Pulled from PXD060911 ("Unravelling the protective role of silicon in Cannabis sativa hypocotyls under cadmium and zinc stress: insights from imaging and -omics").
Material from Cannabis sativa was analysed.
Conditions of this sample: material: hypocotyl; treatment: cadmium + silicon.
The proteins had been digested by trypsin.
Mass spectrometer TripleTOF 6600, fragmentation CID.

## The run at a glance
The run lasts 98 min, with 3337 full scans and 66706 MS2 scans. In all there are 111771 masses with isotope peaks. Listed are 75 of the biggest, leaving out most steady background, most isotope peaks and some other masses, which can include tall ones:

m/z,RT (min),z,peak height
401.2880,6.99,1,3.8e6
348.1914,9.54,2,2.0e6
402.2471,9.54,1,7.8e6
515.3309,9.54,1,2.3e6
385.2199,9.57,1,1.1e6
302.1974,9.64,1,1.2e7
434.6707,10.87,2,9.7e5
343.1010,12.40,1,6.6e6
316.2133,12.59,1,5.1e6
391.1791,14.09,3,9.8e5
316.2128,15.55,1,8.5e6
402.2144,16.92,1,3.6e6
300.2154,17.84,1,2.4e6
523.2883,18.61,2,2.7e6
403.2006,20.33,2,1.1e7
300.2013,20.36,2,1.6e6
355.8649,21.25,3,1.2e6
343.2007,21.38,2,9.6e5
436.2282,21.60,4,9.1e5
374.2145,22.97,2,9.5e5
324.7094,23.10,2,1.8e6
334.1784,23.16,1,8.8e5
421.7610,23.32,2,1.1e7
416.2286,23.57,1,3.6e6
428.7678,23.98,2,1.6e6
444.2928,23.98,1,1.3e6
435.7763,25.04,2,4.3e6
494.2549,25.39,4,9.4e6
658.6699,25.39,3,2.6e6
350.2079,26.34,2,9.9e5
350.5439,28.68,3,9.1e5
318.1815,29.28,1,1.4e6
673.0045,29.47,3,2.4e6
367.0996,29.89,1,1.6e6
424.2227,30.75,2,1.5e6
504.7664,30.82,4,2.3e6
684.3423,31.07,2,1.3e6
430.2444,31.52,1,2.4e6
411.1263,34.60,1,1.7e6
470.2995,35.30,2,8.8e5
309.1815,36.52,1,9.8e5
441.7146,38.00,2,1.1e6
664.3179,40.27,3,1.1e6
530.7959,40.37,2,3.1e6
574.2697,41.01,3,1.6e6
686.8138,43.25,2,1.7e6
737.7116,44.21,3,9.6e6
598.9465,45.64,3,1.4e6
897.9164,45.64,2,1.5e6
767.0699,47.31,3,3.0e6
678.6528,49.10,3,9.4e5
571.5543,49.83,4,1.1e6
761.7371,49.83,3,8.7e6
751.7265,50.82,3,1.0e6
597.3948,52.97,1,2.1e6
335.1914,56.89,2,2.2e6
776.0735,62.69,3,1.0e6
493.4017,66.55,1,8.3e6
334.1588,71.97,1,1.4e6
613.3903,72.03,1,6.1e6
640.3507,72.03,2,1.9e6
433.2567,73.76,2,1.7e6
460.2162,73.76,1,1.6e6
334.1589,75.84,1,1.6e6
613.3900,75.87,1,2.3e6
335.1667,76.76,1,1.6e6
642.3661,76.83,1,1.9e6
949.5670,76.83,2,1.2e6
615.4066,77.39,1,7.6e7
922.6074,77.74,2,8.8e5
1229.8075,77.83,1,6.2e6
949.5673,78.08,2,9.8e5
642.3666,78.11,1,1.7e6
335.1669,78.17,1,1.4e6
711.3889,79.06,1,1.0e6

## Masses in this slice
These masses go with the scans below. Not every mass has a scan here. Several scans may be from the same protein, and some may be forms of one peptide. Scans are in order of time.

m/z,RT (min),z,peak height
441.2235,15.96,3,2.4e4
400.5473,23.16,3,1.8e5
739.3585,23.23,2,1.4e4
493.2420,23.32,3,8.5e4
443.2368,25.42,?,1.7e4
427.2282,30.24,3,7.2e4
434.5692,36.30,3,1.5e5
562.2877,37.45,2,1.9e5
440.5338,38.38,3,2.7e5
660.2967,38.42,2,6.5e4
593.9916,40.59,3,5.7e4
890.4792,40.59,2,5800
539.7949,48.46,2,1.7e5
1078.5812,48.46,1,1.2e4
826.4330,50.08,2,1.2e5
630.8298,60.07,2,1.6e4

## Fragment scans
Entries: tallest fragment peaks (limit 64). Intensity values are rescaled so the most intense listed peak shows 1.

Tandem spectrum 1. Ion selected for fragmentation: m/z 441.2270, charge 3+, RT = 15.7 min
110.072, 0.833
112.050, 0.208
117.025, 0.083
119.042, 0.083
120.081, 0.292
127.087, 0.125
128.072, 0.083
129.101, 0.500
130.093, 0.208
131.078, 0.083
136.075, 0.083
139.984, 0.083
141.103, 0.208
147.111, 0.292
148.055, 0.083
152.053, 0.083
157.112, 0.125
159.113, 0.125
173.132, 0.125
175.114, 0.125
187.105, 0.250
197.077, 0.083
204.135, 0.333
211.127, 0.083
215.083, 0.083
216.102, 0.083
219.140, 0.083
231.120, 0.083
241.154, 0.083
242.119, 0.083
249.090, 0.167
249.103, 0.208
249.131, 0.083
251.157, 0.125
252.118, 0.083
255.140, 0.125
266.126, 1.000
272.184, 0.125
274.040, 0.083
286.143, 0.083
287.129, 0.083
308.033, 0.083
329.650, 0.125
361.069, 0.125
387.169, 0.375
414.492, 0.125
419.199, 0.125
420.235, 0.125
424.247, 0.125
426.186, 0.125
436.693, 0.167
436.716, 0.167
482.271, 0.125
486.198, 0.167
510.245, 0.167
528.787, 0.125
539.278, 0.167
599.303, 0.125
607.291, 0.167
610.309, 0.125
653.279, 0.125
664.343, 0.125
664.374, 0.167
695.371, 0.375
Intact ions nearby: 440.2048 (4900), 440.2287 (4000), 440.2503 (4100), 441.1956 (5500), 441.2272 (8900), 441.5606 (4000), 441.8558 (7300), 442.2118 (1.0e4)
Best hit: HQPSAHDVFVGK (probable)
Peak assignments:
110.072	imm. H
120.081	imm. F
129.101	y_1-18
147.111	y_1
187.105	y_2-17
204.135	y_2
252.118	b_5-18^2+
266.126	b_2
329.650	b_6^2+
387.169	b_7^2+
510.245	b_9^2+
528.787	y_10^2+
664.374	y_6

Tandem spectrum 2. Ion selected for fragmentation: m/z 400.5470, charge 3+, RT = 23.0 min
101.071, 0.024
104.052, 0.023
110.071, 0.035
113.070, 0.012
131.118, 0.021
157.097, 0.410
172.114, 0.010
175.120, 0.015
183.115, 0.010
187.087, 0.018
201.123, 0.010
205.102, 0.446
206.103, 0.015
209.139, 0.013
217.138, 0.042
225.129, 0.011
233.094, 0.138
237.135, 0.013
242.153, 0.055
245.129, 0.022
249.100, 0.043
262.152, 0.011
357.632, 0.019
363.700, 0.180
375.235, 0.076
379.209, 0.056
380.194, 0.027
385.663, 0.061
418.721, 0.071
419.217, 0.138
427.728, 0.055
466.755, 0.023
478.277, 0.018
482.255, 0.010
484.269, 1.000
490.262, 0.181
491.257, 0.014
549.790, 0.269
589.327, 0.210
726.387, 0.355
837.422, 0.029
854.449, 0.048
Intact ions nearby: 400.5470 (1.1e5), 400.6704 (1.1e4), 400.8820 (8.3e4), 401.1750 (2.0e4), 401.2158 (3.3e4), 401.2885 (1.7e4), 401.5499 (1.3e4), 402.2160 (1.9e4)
Best hit: TMIQHVDLSR (confident)
Peak assignments:
101.071	imm. Q
104.052	imm. M
110.071	imm. H
175.120	y_1
201.123	int LS
205.102	a_2
206.103	a_2 iso1
209.139	int HV-28
233.094	b_2
237.135	int HV
245.129	y_2-17
262.152	y_2
363.700	y_6^2+
375.235	y_3
379.209	int IQH
418.721	y_7-18^2+
419.217	y_7-17^2+
427.728	y_7^2+
478.277	int IQHV
484.269	y_8^2+
490.262	y_4
549.790	y_9^2+
589.327	y_5
726.387	y_6
837.422	y_7-17
854.449	y_7

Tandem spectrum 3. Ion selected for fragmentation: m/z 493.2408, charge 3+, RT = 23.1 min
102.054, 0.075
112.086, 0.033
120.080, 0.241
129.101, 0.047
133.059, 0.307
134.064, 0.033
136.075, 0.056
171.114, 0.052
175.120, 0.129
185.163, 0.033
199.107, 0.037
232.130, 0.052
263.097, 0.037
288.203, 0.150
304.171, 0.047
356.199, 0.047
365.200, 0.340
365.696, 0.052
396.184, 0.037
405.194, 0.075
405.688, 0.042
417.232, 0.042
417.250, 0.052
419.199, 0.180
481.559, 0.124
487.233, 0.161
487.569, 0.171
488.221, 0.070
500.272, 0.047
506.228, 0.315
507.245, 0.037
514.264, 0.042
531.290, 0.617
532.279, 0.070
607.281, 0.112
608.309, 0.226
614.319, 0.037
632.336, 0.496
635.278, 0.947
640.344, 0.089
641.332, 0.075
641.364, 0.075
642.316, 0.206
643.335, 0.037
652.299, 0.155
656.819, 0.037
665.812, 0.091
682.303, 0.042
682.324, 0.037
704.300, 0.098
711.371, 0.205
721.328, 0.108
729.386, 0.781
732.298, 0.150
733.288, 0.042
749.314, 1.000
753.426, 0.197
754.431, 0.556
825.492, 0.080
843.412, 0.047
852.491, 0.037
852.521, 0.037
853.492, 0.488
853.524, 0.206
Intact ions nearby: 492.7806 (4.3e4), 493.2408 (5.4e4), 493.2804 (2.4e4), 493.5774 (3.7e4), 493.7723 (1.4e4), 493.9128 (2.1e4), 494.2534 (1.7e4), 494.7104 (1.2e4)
Best hit: RFDSENPTNELR (confident)
Peak assignments:
102.054	imm. E
112.086	imm. R-17
120.080	imm. F
171.114	int PT-28
175.120	y_1
199.107	int PT
288.203	y_2
304.171	b_2
356.199	y_6-18^2+
365.200	y_6^2+
417.250	y_3
419.199	b_3
487.233	prec-18^3+
487.569	prec-17^3+
488.221	b_4-18
506.228	b_4
514.264	y_4-17
531.290	y_4
607.281	a_5
614.319	y_5-18
632.336	y_5
635.278	b_5
652.299	b_11^2+
711.371	y_6-18
721.328	a_6
729.386	y_6
732.298	b_6-17
749.314	b_6

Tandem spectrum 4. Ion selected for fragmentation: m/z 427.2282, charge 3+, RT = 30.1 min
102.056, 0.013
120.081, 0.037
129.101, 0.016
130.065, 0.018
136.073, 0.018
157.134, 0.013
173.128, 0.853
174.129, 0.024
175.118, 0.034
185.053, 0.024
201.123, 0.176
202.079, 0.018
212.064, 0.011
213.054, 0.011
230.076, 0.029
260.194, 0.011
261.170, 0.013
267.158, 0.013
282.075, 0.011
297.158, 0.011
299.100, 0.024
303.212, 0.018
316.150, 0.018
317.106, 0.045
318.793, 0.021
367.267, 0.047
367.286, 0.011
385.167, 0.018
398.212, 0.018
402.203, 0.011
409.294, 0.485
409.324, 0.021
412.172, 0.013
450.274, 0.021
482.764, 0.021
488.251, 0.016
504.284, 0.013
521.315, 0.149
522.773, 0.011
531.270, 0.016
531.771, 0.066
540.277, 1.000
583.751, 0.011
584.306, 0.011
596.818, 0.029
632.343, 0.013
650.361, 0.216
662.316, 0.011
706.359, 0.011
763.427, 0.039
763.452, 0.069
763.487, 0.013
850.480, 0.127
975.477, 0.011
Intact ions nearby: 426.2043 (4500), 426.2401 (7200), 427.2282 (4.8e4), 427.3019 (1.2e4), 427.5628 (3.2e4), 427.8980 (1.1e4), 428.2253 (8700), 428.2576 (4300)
Best hit: SLDNSLEAFKR (confident)
Peak assignments:
102.056	imm. E
120.081	imm. F
173.128	a_2
175.118	y_1
201.123	b_2
230.076	int DN
299.100	int DNS-18
303.212	y_2
316.150	b_3
317.106	int DNS
398.212	y_10^3+
482.764	y_8^2+
521.315	y_4
531.270	y_9-18^2+
540.277	y_9^2+
596.818	y_10^2+
632.343	y_5-18
650.361	y_5
763.452	y_6
850.480	y_7

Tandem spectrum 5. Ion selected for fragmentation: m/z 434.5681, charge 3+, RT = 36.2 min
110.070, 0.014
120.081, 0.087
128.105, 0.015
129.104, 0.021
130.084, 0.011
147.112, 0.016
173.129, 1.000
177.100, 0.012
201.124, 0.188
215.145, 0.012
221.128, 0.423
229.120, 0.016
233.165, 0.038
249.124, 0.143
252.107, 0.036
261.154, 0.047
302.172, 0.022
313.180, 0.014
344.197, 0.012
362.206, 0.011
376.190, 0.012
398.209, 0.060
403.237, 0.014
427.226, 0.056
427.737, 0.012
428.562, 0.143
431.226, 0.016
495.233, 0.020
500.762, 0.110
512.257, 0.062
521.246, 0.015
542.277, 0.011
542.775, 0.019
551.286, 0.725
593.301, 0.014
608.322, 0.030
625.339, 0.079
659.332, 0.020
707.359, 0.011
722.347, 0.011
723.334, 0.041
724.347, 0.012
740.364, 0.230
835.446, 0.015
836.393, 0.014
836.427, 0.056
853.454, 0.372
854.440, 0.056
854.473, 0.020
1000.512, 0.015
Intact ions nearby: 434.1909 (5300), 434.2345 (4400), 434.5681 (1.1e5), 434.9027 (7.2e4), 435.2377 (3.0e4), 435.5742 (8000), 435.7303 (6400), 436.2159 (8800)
Best hit: SLTFLDLNHNK (confident)
Peak assignments:
110.070	imm. H
120.081	imm. F
130.084	y_1-17
147.112	y_1
173.129	a_2
201.124	b_2
221.128	int TF-28
249.124	int TF
252.107	int NH
261.154	y_2
302.172	b_3
313.180	y_5^2+
344.197	int LTF-18
362.206	int LTF
398.209	y_3
427.226	y_7^2+
428.562	prec-18^3+
431.226	b_4-18
495.233	y_4-17
500.762	y_8^2+
512.257	y_4
542.277	y_9-18^2+
542.775	y_9-17^2+
551.286	y_9^2+
608.322	y_5-17
625.339	y_5
659.332	b_6-18
722.347	y_6-18
723.334	y_6-17
740.364	y_6
835.446	y_7-18
836.427	y_7-17
853.454	y_7
1000.512	y_8

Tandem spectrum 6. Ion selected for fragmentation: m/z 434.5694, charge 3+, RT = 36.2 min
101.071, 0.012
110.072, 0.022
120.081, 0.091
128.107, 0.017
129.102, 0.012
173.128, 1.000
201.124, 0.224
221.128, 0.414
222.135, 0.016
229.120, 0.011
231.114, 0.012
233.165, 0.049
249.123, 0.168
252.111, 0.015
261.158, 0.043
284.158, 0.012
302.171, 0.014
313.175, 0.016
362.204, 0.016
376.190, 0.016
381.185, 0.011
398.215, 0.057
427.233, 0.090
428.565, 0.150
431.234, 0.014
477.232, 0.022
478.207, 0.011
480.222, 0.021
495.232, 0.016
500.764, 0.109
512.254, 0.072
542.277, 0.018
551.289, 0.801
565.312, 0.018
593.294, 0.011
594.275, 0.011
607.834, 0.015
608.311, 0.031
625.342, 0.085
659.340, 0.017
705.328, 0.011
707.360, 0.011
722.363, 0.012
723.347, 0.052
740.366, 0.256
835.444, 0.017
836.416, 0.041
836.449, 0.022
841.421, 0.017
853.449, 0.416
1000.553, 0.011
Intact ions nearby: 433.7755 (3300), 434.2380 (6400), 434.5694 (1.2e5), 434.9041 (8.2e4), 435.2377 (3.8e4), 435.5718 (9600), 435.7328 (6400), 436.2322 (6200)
The same precursor as scan 5 and at about the same time. Recurring here: scan 5's y_4, y_5, y_5^2+, y_6, y_7, y_7^2+, y_8^2+ and y_9^2+.
Best hit: SLTFLDLNHNK (confident)
Peak assignments:
110.072	imm. H
120.081	imm. F
129.102	y_1-18
173.128	a_2
201.124	b_2
221.128	int TF-28
229.120	int LD
231.114	int TF-18
249.123	int TF
252.111	int NH
261.158	y_2
284.158	b_3-18
302.171	b_3
313.175	y_5^2+
376.190	int FLD
381.185	y_3-17
398.215	y_3
427.233	y_7^2+
428.565	prec-18^3+
431.234	b_4-18
477.232	int TFLD
480.222	int DLNH
495.232	y_4-17
500.764	y_8^2+
512.254	y_4
542.277	y_9-18^2+
551.289	y_9^2+
607.834	y_10^2+
608.311	y_5-17
625.342	y_5
659.340	b_6-18
722.363	y_6-18
723.347	y_6-17
740.366	y_6
835.444	y_7-18
836.416	y_7-17
853.449	y_7

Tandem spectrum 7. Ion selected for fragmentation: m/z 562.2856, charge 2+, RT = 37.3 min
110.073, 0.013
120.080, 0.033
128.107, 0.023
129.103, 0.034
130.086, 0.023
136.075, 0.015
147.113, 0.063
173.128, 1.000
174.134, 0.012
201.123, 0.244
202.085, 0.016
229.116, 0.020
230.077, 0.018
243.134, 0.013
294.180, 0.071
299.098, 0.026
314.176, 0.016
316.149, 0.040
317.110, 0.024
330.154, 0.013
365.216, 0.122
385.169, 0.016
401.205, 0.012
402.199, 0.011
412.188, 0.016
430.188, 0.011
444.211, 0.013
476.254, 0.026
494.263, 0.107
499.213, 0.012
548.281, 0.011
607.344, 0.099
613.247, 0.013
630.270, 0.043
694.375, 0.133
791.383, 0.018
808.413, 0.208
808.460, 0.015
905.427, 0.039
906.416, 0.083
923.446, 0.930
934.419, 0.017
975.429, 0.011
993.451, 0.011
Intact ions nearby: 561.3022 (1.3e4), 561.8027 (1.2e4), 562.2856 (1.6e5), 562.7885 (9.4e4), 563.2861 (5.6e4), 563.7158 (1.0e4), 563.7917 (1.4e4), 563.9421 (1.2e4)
Against scan 4, this peptide measures about 156.11 Da lighter. Recurring here: that scan's b_2 and b_3. Moved by the same mass: scan 4's y_4 to 365.216 (y_3 here), y_5 to 494.263 (y_4 here), y_6 to 607.344 (y_5 here), y_7 to 694.375 (y_6 here).
Best hit: SLDNSLEAFK (confident)
Peak assignments:
120.080	imm. F
129.103	y_1-18
130.086	y_1-17
147.113	y_1
173.128	a_2
201.123	b_2
229.116	int LD
230.077	int DN
243.134	int LE
294.180	y_2
299.098	int DNS-18
316.149	b_3
317.110	int DNS
365.216	y_3
402.199	a_4
412.188	b_4-18
430.188	b_4
444.211	int NSLE
476.254	y_4-18
494.263	y_4
499.213	b_5-18
607.344	y_5
694.375	y_6
791.383	y_7-17
808.413	y_7
905.427	y_8-18
906.416	y_8-17
923.446	y_8

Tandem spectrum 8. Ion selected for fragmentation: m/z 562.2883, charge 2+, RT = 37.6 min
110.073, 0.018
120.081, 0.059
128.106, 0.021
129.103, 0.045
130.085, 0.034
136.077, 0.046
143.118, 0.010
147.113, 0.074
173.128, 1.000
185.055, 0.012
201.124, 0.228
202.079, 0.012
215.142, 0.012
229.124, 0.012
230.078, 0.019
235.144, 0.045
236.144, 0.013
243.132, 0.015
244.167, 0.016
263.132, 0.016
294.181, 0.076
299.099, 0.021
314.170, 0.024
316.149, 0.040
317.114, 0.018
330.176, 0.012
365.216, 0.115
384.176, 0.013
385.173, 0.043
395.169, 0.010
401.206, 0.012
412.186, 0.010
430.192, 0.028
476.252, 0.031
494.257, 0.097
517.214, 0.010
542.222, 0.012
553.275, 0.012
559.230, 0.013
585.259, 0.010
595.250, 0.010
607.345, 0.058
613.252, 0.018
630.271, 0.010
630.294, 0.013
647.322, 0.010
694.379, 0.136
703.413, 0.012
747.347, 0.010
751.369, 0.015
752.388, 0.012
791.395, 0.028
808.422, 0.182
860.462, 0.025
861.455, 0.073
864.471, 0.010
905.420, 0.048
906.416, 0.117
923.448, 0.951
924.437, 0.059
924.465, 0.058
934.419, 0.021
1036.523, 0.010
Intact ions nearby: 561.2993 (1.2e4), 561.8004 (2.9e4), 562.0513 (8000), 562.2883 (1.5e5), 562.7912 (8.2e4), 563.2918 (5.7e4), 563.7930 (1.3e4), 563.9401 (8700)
Same precursor as scan 7 and at about the same time. Recurring here: scan 7's y_1, y_2, y_3, y_4, y_5, y_6, y_7 and y_8.
Best hit: SLDNSLEAFK (confident)
Peak assignments:
120.081	imm. F
129.103	y_1-18
130.085	y_1-17
147.113	y_1
173.128	a_2
201.124	b_2
230.078	int DN
243.132	int LE
294.181	y_2
314.170	int LEA
316.149	b_3
365.216	y_3
412.186	b_4-18
430.192	b_4
476.252	y_4-18
494.257	y_4
553.275	prec-18^2+
607.345	y_5
694.379	y_6
791.395	y_7-17
808.422	y_7
905.420	y_8-18
906.416	y_8-17
923.448	y_8
1036.523	y_9

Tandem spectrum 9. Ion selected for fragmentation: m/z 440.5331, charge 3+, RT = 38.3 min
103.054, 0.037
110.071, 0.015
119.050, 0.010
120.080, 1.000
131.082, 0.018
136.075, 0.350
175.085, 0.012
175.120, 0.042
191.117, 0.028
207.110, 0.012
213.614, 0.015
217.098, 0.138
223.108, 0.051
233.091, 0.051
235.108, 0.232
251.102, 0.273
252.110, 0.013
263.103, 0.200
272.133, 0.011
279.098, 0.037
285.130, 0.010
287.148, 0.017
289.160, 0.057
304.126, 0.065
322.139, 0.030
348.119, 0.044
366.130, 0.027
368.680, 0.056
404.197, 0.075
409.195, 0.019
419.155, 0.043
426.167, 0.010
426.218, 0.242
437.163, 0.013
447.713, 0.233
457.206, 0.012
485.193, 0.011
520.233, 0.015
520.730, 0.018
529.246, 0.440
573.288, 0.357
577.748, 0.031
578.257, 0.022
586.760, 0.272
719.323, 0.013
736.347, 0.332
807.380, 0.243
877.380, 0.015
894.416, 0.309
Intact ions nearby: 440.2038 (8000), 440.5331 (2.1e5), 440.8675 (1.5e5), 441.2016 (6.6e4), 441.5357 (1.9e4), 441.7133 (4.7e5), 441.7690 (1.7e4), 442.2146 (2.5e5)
Best hit: FDYSAYFHNR (confident)
Peak assignments:
110.071	imm. H
120.080	imm. F
136.075	imm. Y
175.120	y_1
213.614	y_3^2+
223.108	int YS-28
233.091	int YS-18
235.108	a_2
251.102	int YS
252.110	int HN
263.103	b_2
272.133	y_2-17
279.098	int DY
287.148	y_4^2+
289.160	y_2
304.126	int YSA-18
322.139	int YSA
348.119	int DYS-18
366.130	int DYS
368.680	y_5^2+
404.197	y_6^2+
409.195	y_3-17
426.167	b_3
426.218	y_3
437.163	int DYSA
447.713	y_7^2+
520.233	y_8-18^2+
520.730	y_8-17^2+
529.246	y_8^2+
573.288	y_4
577.748	y_9-18^2+
578.257	y_9-17^2+
586.760	y_9^2+
719.323	y_5-17
736.347	y_5
807.380	y_6
877.380	y_7-17
894.416	y_7

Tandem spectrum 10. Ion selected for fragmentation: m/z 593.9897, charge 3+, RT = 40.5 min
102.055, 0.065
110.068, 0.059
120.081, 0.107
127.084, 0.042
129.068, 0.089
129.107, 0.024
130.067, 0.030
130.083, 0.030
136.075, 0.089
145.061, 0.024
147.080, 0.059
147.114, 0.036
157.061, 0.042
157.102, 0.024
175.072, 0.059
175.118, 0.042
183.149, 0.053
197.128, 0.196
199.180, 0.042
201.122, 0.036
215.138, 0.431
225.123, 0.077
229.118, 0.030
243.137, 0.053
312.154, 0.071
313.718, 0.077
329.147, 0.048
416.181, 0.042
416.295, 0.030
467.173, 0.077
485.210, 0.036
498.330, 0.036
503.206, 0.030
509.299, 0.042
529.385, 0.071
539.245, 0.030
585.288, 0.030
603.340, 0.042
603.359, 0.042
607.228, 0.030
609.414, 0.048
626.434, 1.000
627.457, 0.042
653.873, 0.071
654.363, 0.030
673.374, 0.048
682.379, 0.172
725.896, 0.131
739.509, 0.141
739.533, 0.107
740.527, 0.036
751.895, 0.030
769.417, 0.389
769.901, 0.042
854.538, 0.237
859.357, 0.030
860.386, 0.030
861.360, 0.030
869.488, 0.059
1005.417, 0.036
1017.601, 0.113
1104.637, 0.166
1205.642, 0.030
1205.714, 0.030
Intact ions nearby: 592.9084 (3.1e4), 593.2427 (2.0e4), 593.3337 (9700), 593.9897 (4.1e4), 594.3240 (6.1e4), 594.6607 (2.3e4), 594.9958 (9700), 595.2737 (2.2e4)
Best hit: ELSSGTTSYDIPLLRK (confident)
Peak assignments:
102.055	a_1
136.075	imm. Y
145.061	int SG
147.114	y_1
157.061	int SS-18
175.072	int SS
201.122	int LS
215.138	a_2
225.123	b_2-18
229.118	int DI
243.137	b_2
312.154	b_3-18
313.718	y_5^2+
416.295	y_3
467.173	int TSYD
509.299	y_8^2+
529.385	y_4
603.340	y_10^2+
609.414	y_5-17
626.434	y_5
653.873	y_11^2+
673.374	y_12-18^2+
682.379	y_12^2+
725.896	y_13^2+
739.509	y_6
769.417	y_14^2+
854.538	y_7
1017.601	y_8
1104.637	y_9

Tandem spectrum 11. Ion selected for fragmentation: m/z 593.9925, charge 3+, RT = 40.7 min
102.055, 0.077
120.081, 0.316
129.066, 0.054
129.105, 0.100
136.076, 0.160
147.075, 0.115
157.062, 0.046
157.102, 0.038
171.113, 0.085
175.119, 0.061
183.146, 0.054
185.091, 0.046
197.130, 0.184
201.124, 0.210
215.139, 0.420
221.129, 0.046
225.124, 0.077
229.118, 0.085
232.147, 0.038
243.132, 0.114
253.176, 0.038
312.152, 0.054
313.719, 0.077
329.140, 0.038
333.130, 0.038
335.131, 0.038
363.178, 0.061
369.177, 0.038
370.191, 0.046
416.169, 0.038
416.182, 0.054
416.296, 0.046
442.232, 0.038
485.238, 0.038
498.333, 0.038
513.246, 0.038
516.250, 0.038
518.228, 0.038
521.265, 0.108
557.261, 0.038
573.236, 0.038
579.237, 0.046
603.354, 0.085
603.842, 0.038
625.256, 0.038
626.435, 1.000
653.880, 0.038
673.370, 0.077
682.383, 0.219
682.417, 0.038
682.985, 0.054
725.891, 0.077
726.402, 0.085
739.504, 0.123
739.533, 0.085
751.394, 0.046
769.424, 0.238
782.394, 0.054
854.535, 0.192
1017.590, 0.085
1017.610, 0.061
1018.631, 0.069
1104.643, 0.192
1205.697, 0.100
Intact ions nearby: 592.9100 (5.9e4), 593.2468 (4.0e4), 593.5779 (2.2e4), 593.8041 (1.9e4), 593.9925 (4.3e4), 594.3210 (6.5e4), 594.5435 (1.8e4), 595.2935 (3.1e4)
Same precursor as scan 10 and at about the same time. Shared peaks include scan 10's y_7, y_8, y_9, y_10^2+, y_11^2+, y_12^2+, y_13^2+ and y_14^2+.
Best hit: ELSSGTTSYDIPLLRK (confident)
Peak assignments:
102.055	a_1
136.076	imm. Y
201.124	int LS
215.139	a_2
225.124	b_2-18
229.118	int DI
243.132	b_2
312.152	b_3-18
313.719	y_5^2+
416.296	y_3
557.261	b_6-18
603.354	y_10^2+
626.435	y_5
653.880	y_11^2+
673.370	y_12-18^2+
682.383	y_12^2+
725.891	y_13^2+
739.533	y_6
769.424	y_14^2+
854.535	y_7
1017.610	y_8
1104.643	y_9
1205.697	y_10

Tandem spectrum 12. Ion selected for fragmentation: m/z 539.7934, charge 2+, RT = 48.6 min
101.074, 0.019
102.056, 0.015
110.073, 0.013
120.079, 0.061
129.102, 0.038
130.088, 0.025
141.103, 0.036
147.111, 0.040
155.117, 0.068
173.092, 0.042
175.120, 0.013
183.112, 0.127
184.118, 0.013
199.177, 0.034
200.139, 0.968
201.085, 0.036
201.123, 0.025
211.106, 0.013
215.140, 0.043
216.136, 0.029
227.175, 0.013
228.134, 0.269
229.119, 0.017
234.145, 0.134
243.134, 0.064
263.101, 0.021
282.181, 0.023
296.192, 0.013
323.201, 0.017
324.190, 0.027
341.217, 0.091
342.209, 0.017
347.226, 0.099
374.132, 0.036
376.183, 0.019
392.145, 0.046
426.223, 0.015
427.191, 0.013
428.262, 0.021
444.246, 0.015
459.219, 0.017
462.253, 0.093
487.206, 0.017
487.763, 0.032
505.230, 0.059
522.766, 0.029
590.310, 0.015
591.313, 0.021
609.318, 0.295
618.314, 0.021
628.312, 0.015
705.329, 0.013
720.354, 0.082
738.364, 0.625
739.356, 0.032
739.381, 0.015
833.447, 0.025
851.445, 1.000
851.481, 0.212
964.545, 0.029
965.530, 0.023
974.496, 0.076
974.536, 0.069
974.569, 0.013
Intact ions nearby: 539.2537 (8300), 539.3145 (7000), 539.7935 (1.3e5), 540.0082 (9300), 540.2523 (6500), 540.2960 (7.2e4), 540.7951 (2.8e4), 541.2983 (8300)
Best hit: NLLEFDLSK (confident)
Peak assignments:
120.079	imm. F
129.102	y_1-18
130.088	y_1-17
147.111	y_1
183.112	int LS-18
200.139	a_2
201.123	int LS
211.106	b_2-17
215.140	int LE-28
216.136	y_2-18
227.175	int LL
228.134	b_2
234.145	y_2
243.134	int LE
263.101	int FD
323.201	b_3-18
324.190	b_3-17
341.217	b_3
347.226	y_3
374.132	int EFD-18
376.183	int FDL
392.145	int EFD
426.223	y_7^2+
444.246	y_4-18
462.253	y_4
505.230	int LEFD
591.313	y_5-18
609.318	y_5
720.354	y_6-18
738.364	y_6
833.447	y_7-18
851.445	y_7
964.545	y_8

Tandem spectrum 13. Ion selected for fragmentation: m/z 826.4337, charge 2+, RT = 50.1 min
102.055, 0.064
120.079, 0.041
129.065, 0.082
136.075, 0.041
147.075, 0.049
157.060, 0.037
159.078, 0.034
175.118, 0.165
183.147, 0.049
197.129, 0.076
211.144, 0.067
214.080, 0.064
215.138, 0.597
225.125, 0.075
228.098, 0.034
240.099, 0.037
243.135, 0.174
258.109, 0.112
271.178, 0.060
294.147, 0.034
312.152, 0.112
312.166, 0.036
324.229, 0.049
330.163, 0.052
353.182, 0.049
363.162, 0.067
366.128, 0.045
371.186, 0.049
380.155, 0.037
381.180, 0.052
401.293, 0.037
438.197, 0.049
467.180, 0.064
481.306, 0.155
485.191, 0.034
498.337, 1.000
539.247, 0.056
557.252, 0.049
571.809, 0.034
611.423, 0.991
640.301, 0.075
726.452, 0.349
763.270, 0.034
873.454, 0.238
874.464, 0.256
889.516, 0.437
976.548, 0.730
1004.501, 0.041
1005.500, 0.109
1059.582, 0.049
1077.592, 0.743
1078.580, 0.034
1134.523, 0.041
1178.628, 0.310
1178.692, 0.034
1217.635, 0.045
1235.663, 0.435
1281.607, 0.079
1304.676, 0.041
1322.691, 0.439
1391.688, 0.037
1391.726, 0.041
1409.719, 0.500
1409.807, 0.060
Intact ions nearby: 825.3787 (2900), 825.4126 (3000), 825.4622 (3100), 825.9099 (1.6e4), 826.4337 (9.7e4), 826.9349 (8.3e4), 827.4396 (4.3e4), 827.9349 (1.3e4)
Compared with scan 10, this peptide measures about 128.09 Da lighter. Shared peaks include that scan's b_2. Shifted by that mass: that scan's y_4 to 401.293 (y_3 here), y_5 to 498.337 (y_4 here), y_6 to 611.423 (y_5 here), y_7 to 726.452 (y_6 here), y_8 to 889.516 (y_7 here).
Best hit: ELSSGTTSYDIPLLR (confident)
Peak assignments:
102.055	a_1
136.075	imm. Y
175.118	y_1
183.147	int IP-28
211.144	int IP
215.138	a_2
225.125	b_2-18
243.135	b_2
271.178	y_2-17
312.152	b_3-18
324.229	int IPL
330.163	b_3
366.128	int SYD
401.293	y_3
467.180	int TSYD
481.306	y_4-17
498.337	y_4
557.252	b_6-18
611.423	y_5
726.452	y_6
889.516	y_7
976.548	y_8
1059.582	y_9-18
1077.592	y_9
1178.628	y_10
1217.635	y_11-18
1235.663	y_11
1304.676	y_12-18
1322.691	y_12
1391.726	y_13-18
1409.719	y_13

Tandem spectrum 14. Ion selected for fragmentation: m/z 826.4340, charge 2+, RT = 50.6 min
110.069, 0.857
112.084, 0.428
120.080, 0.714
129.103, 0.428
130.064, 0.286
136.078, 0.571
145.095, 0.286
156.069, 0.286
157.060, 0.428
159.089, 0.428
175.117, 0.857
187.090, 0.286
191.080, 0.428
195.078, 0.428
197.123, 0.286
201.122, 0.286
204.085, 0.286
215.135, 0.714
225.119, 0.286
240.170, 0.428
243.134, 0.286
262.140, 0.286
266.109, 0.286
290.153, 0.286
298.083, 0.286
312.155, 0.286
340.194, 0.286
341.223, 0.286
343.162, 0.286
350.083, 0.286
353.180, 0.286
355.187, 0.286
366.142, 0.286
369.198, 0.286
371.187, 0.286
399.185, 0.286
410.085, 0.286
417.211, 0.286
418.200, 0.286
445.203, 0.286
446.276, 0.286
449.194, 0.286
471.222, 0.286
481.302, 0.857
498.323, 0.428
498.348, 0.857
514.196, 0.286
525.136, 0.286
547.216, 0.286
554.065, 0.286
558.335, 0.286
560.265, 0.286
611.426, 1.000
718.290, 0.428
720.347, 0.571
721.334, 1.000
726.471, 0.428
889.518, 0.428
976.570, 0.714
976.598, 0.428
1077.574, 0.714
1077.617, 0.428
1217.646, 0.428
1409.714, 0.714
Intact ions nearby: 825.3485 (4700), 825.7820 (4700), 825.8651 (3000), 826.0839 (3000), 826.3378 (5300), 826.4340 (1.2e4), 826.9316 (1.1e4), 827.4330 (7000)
The same precursor as scan 13. Recurring here: scan 13's b_2, y_1, y_4, y_5, y_7, y_9 and y_13.
Best hit: ELSSGTTSYDIPLLR (probable)
Peak assignments:
136.078	imm. Y
175.117	y_1
215.135	a_2
225.119	b_2-18
243.134	b_2
312.155	b_3-18
399.185	b_4-18
498.348	y_4
611.426	y_5
889.518	y_7
1077.574	y_9
1217.646	y_11-18
1409.714	y_13

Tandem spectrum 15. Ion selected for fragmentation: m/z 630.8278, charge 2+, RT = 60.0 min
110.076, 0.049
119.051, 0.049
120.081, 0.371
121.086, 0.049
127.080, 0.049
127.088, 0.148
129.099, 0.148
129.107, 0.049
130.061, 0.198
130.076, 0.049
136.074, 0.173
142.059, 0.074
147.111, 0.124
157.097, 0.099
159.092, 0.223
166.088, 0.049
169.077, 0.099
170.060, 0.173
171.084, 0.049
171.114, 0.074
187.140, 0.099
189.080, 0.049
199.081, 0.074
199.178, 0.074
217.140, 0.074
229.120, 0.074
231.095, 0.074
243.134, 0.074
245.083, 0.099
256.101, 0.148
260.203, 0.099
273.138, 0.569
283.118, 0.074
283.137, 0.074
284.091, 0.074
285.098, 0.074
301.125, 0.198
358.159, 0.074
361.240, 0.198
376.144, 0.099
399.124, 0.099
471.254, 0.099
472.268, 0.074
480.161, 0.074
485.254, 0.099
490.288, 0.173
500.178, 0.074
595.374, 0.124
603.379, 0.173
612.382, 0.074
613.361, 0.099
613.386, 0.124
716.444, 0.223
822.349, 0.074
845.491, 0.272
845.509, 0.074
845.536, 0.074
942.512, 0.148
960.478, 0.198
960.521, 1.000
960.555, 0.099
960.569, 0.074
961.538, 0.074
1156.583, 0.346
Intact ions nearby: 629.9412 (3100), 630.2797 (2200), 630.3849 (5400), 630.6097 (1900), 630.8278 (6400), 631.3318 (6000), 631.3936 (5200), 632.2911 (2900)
Best hit: NWDEILETLK (confident)
Peak assignments:
147.111	y_1
159.092	imm. W
231.095	int ET
273.138	a_2
283.118	b_2-18
301.125	b_2
358.159	int DEI
361.240	y_3
399.124	b_3-17
472.268	y_4-18
485.254	int EILE
490.288	y_4
603.379	y_5
716.444	y_6
845.491	y_7
942.512	y_8-18
960.521	y_8

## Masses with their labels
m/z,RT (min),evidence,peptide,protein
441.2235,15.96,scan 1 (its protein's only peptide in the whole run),HQPSAHDVFVGK,Glycoside hydrolase family 19 catalytic domain-containing protein (A0A7J6EKN6) (rests on one peptide)
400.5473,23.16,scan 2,TMIQHVDLSR,Leucine-rich repeat-containing N-terminal plant-type domain-containing protein (A0A803QP82)
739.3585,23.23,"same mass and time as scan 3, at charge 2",RFDSENPTNELR,rRNA N-glycosylase (A0A7J6FMV0)
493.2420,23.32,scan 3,RFDSENPTNELR,rRNA N-glycosylase (A0A7J6FMV0)
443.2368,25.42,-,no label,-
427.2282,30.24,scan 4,SLDNSLEAFKR,rRNA N-glycosylase (A0A7J6FMV0)
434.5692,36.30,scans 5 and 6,SLTFLDLNHNK,Leucine-rich repeat-containing N-terminal plant-type domain-containing protein (A0A803QP82)
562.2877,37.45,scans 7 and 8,SLDNSLEAFK,rRNA N-glycosylase (A0A7J6FMV0)
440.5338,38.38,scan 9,FDYSAYFHNR,Leucine-rich repeat-containing N-terminal plant-type domain-containing protein (A0A803QP82)
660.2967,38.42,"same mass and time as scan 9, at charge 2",FDYSAYFHNR,Leucine-rich repeat-containing N-terminal plant-type domain-containing protein (A0A803QP82)
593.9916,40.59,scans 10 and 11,ELSSGTTSYDIPLLRK,rRNA N-glycosylase (A0A7J6FMV0)
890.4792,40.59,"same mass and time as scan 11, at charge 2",ELSSGTTSYDIPLLRK,rRNA N-glycosylase (A0A7J6FMV0)
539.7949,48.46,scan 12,NLLEFDLSK,Leucine-rich repeat-containing N-terminal plant-type domain-containing protein (A0A803QP82)
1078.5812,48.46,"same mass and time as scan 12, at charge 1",NLLEFDLSK,Leucine-rich repeat-containing N-terminal plant-type domain-containing protein (A0A803QP82)
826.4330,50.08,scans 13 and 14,ELSSGTTSYDIPLLR,rRNA N-glycosylase (A0A7J6FMV0)
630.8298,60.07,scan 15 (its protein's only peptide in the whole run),NWDEILETLK,ferredoxin--NADP(+) reductase (A0A7J6FNL1) (rests on one peptide)

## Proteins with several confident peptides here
- Scans 2, 5, 6, 9 and 12: 4 peptides of Leucine-rich repeat-containing N-terminal plant-type domain-containing protein (LOC115699588, A0A803QP82). These scans cover residues 243-261, 267-277 and 314-323 of its 334 residues.
- Scans 3, 4, 7, 8, 10, 11, 13 and 14: 5 peptides of rRNA N-glycosylase (F8388_020916, A0A7J6FMV0). These scans cover residues 32-47 and 136-157 of its 250 residues.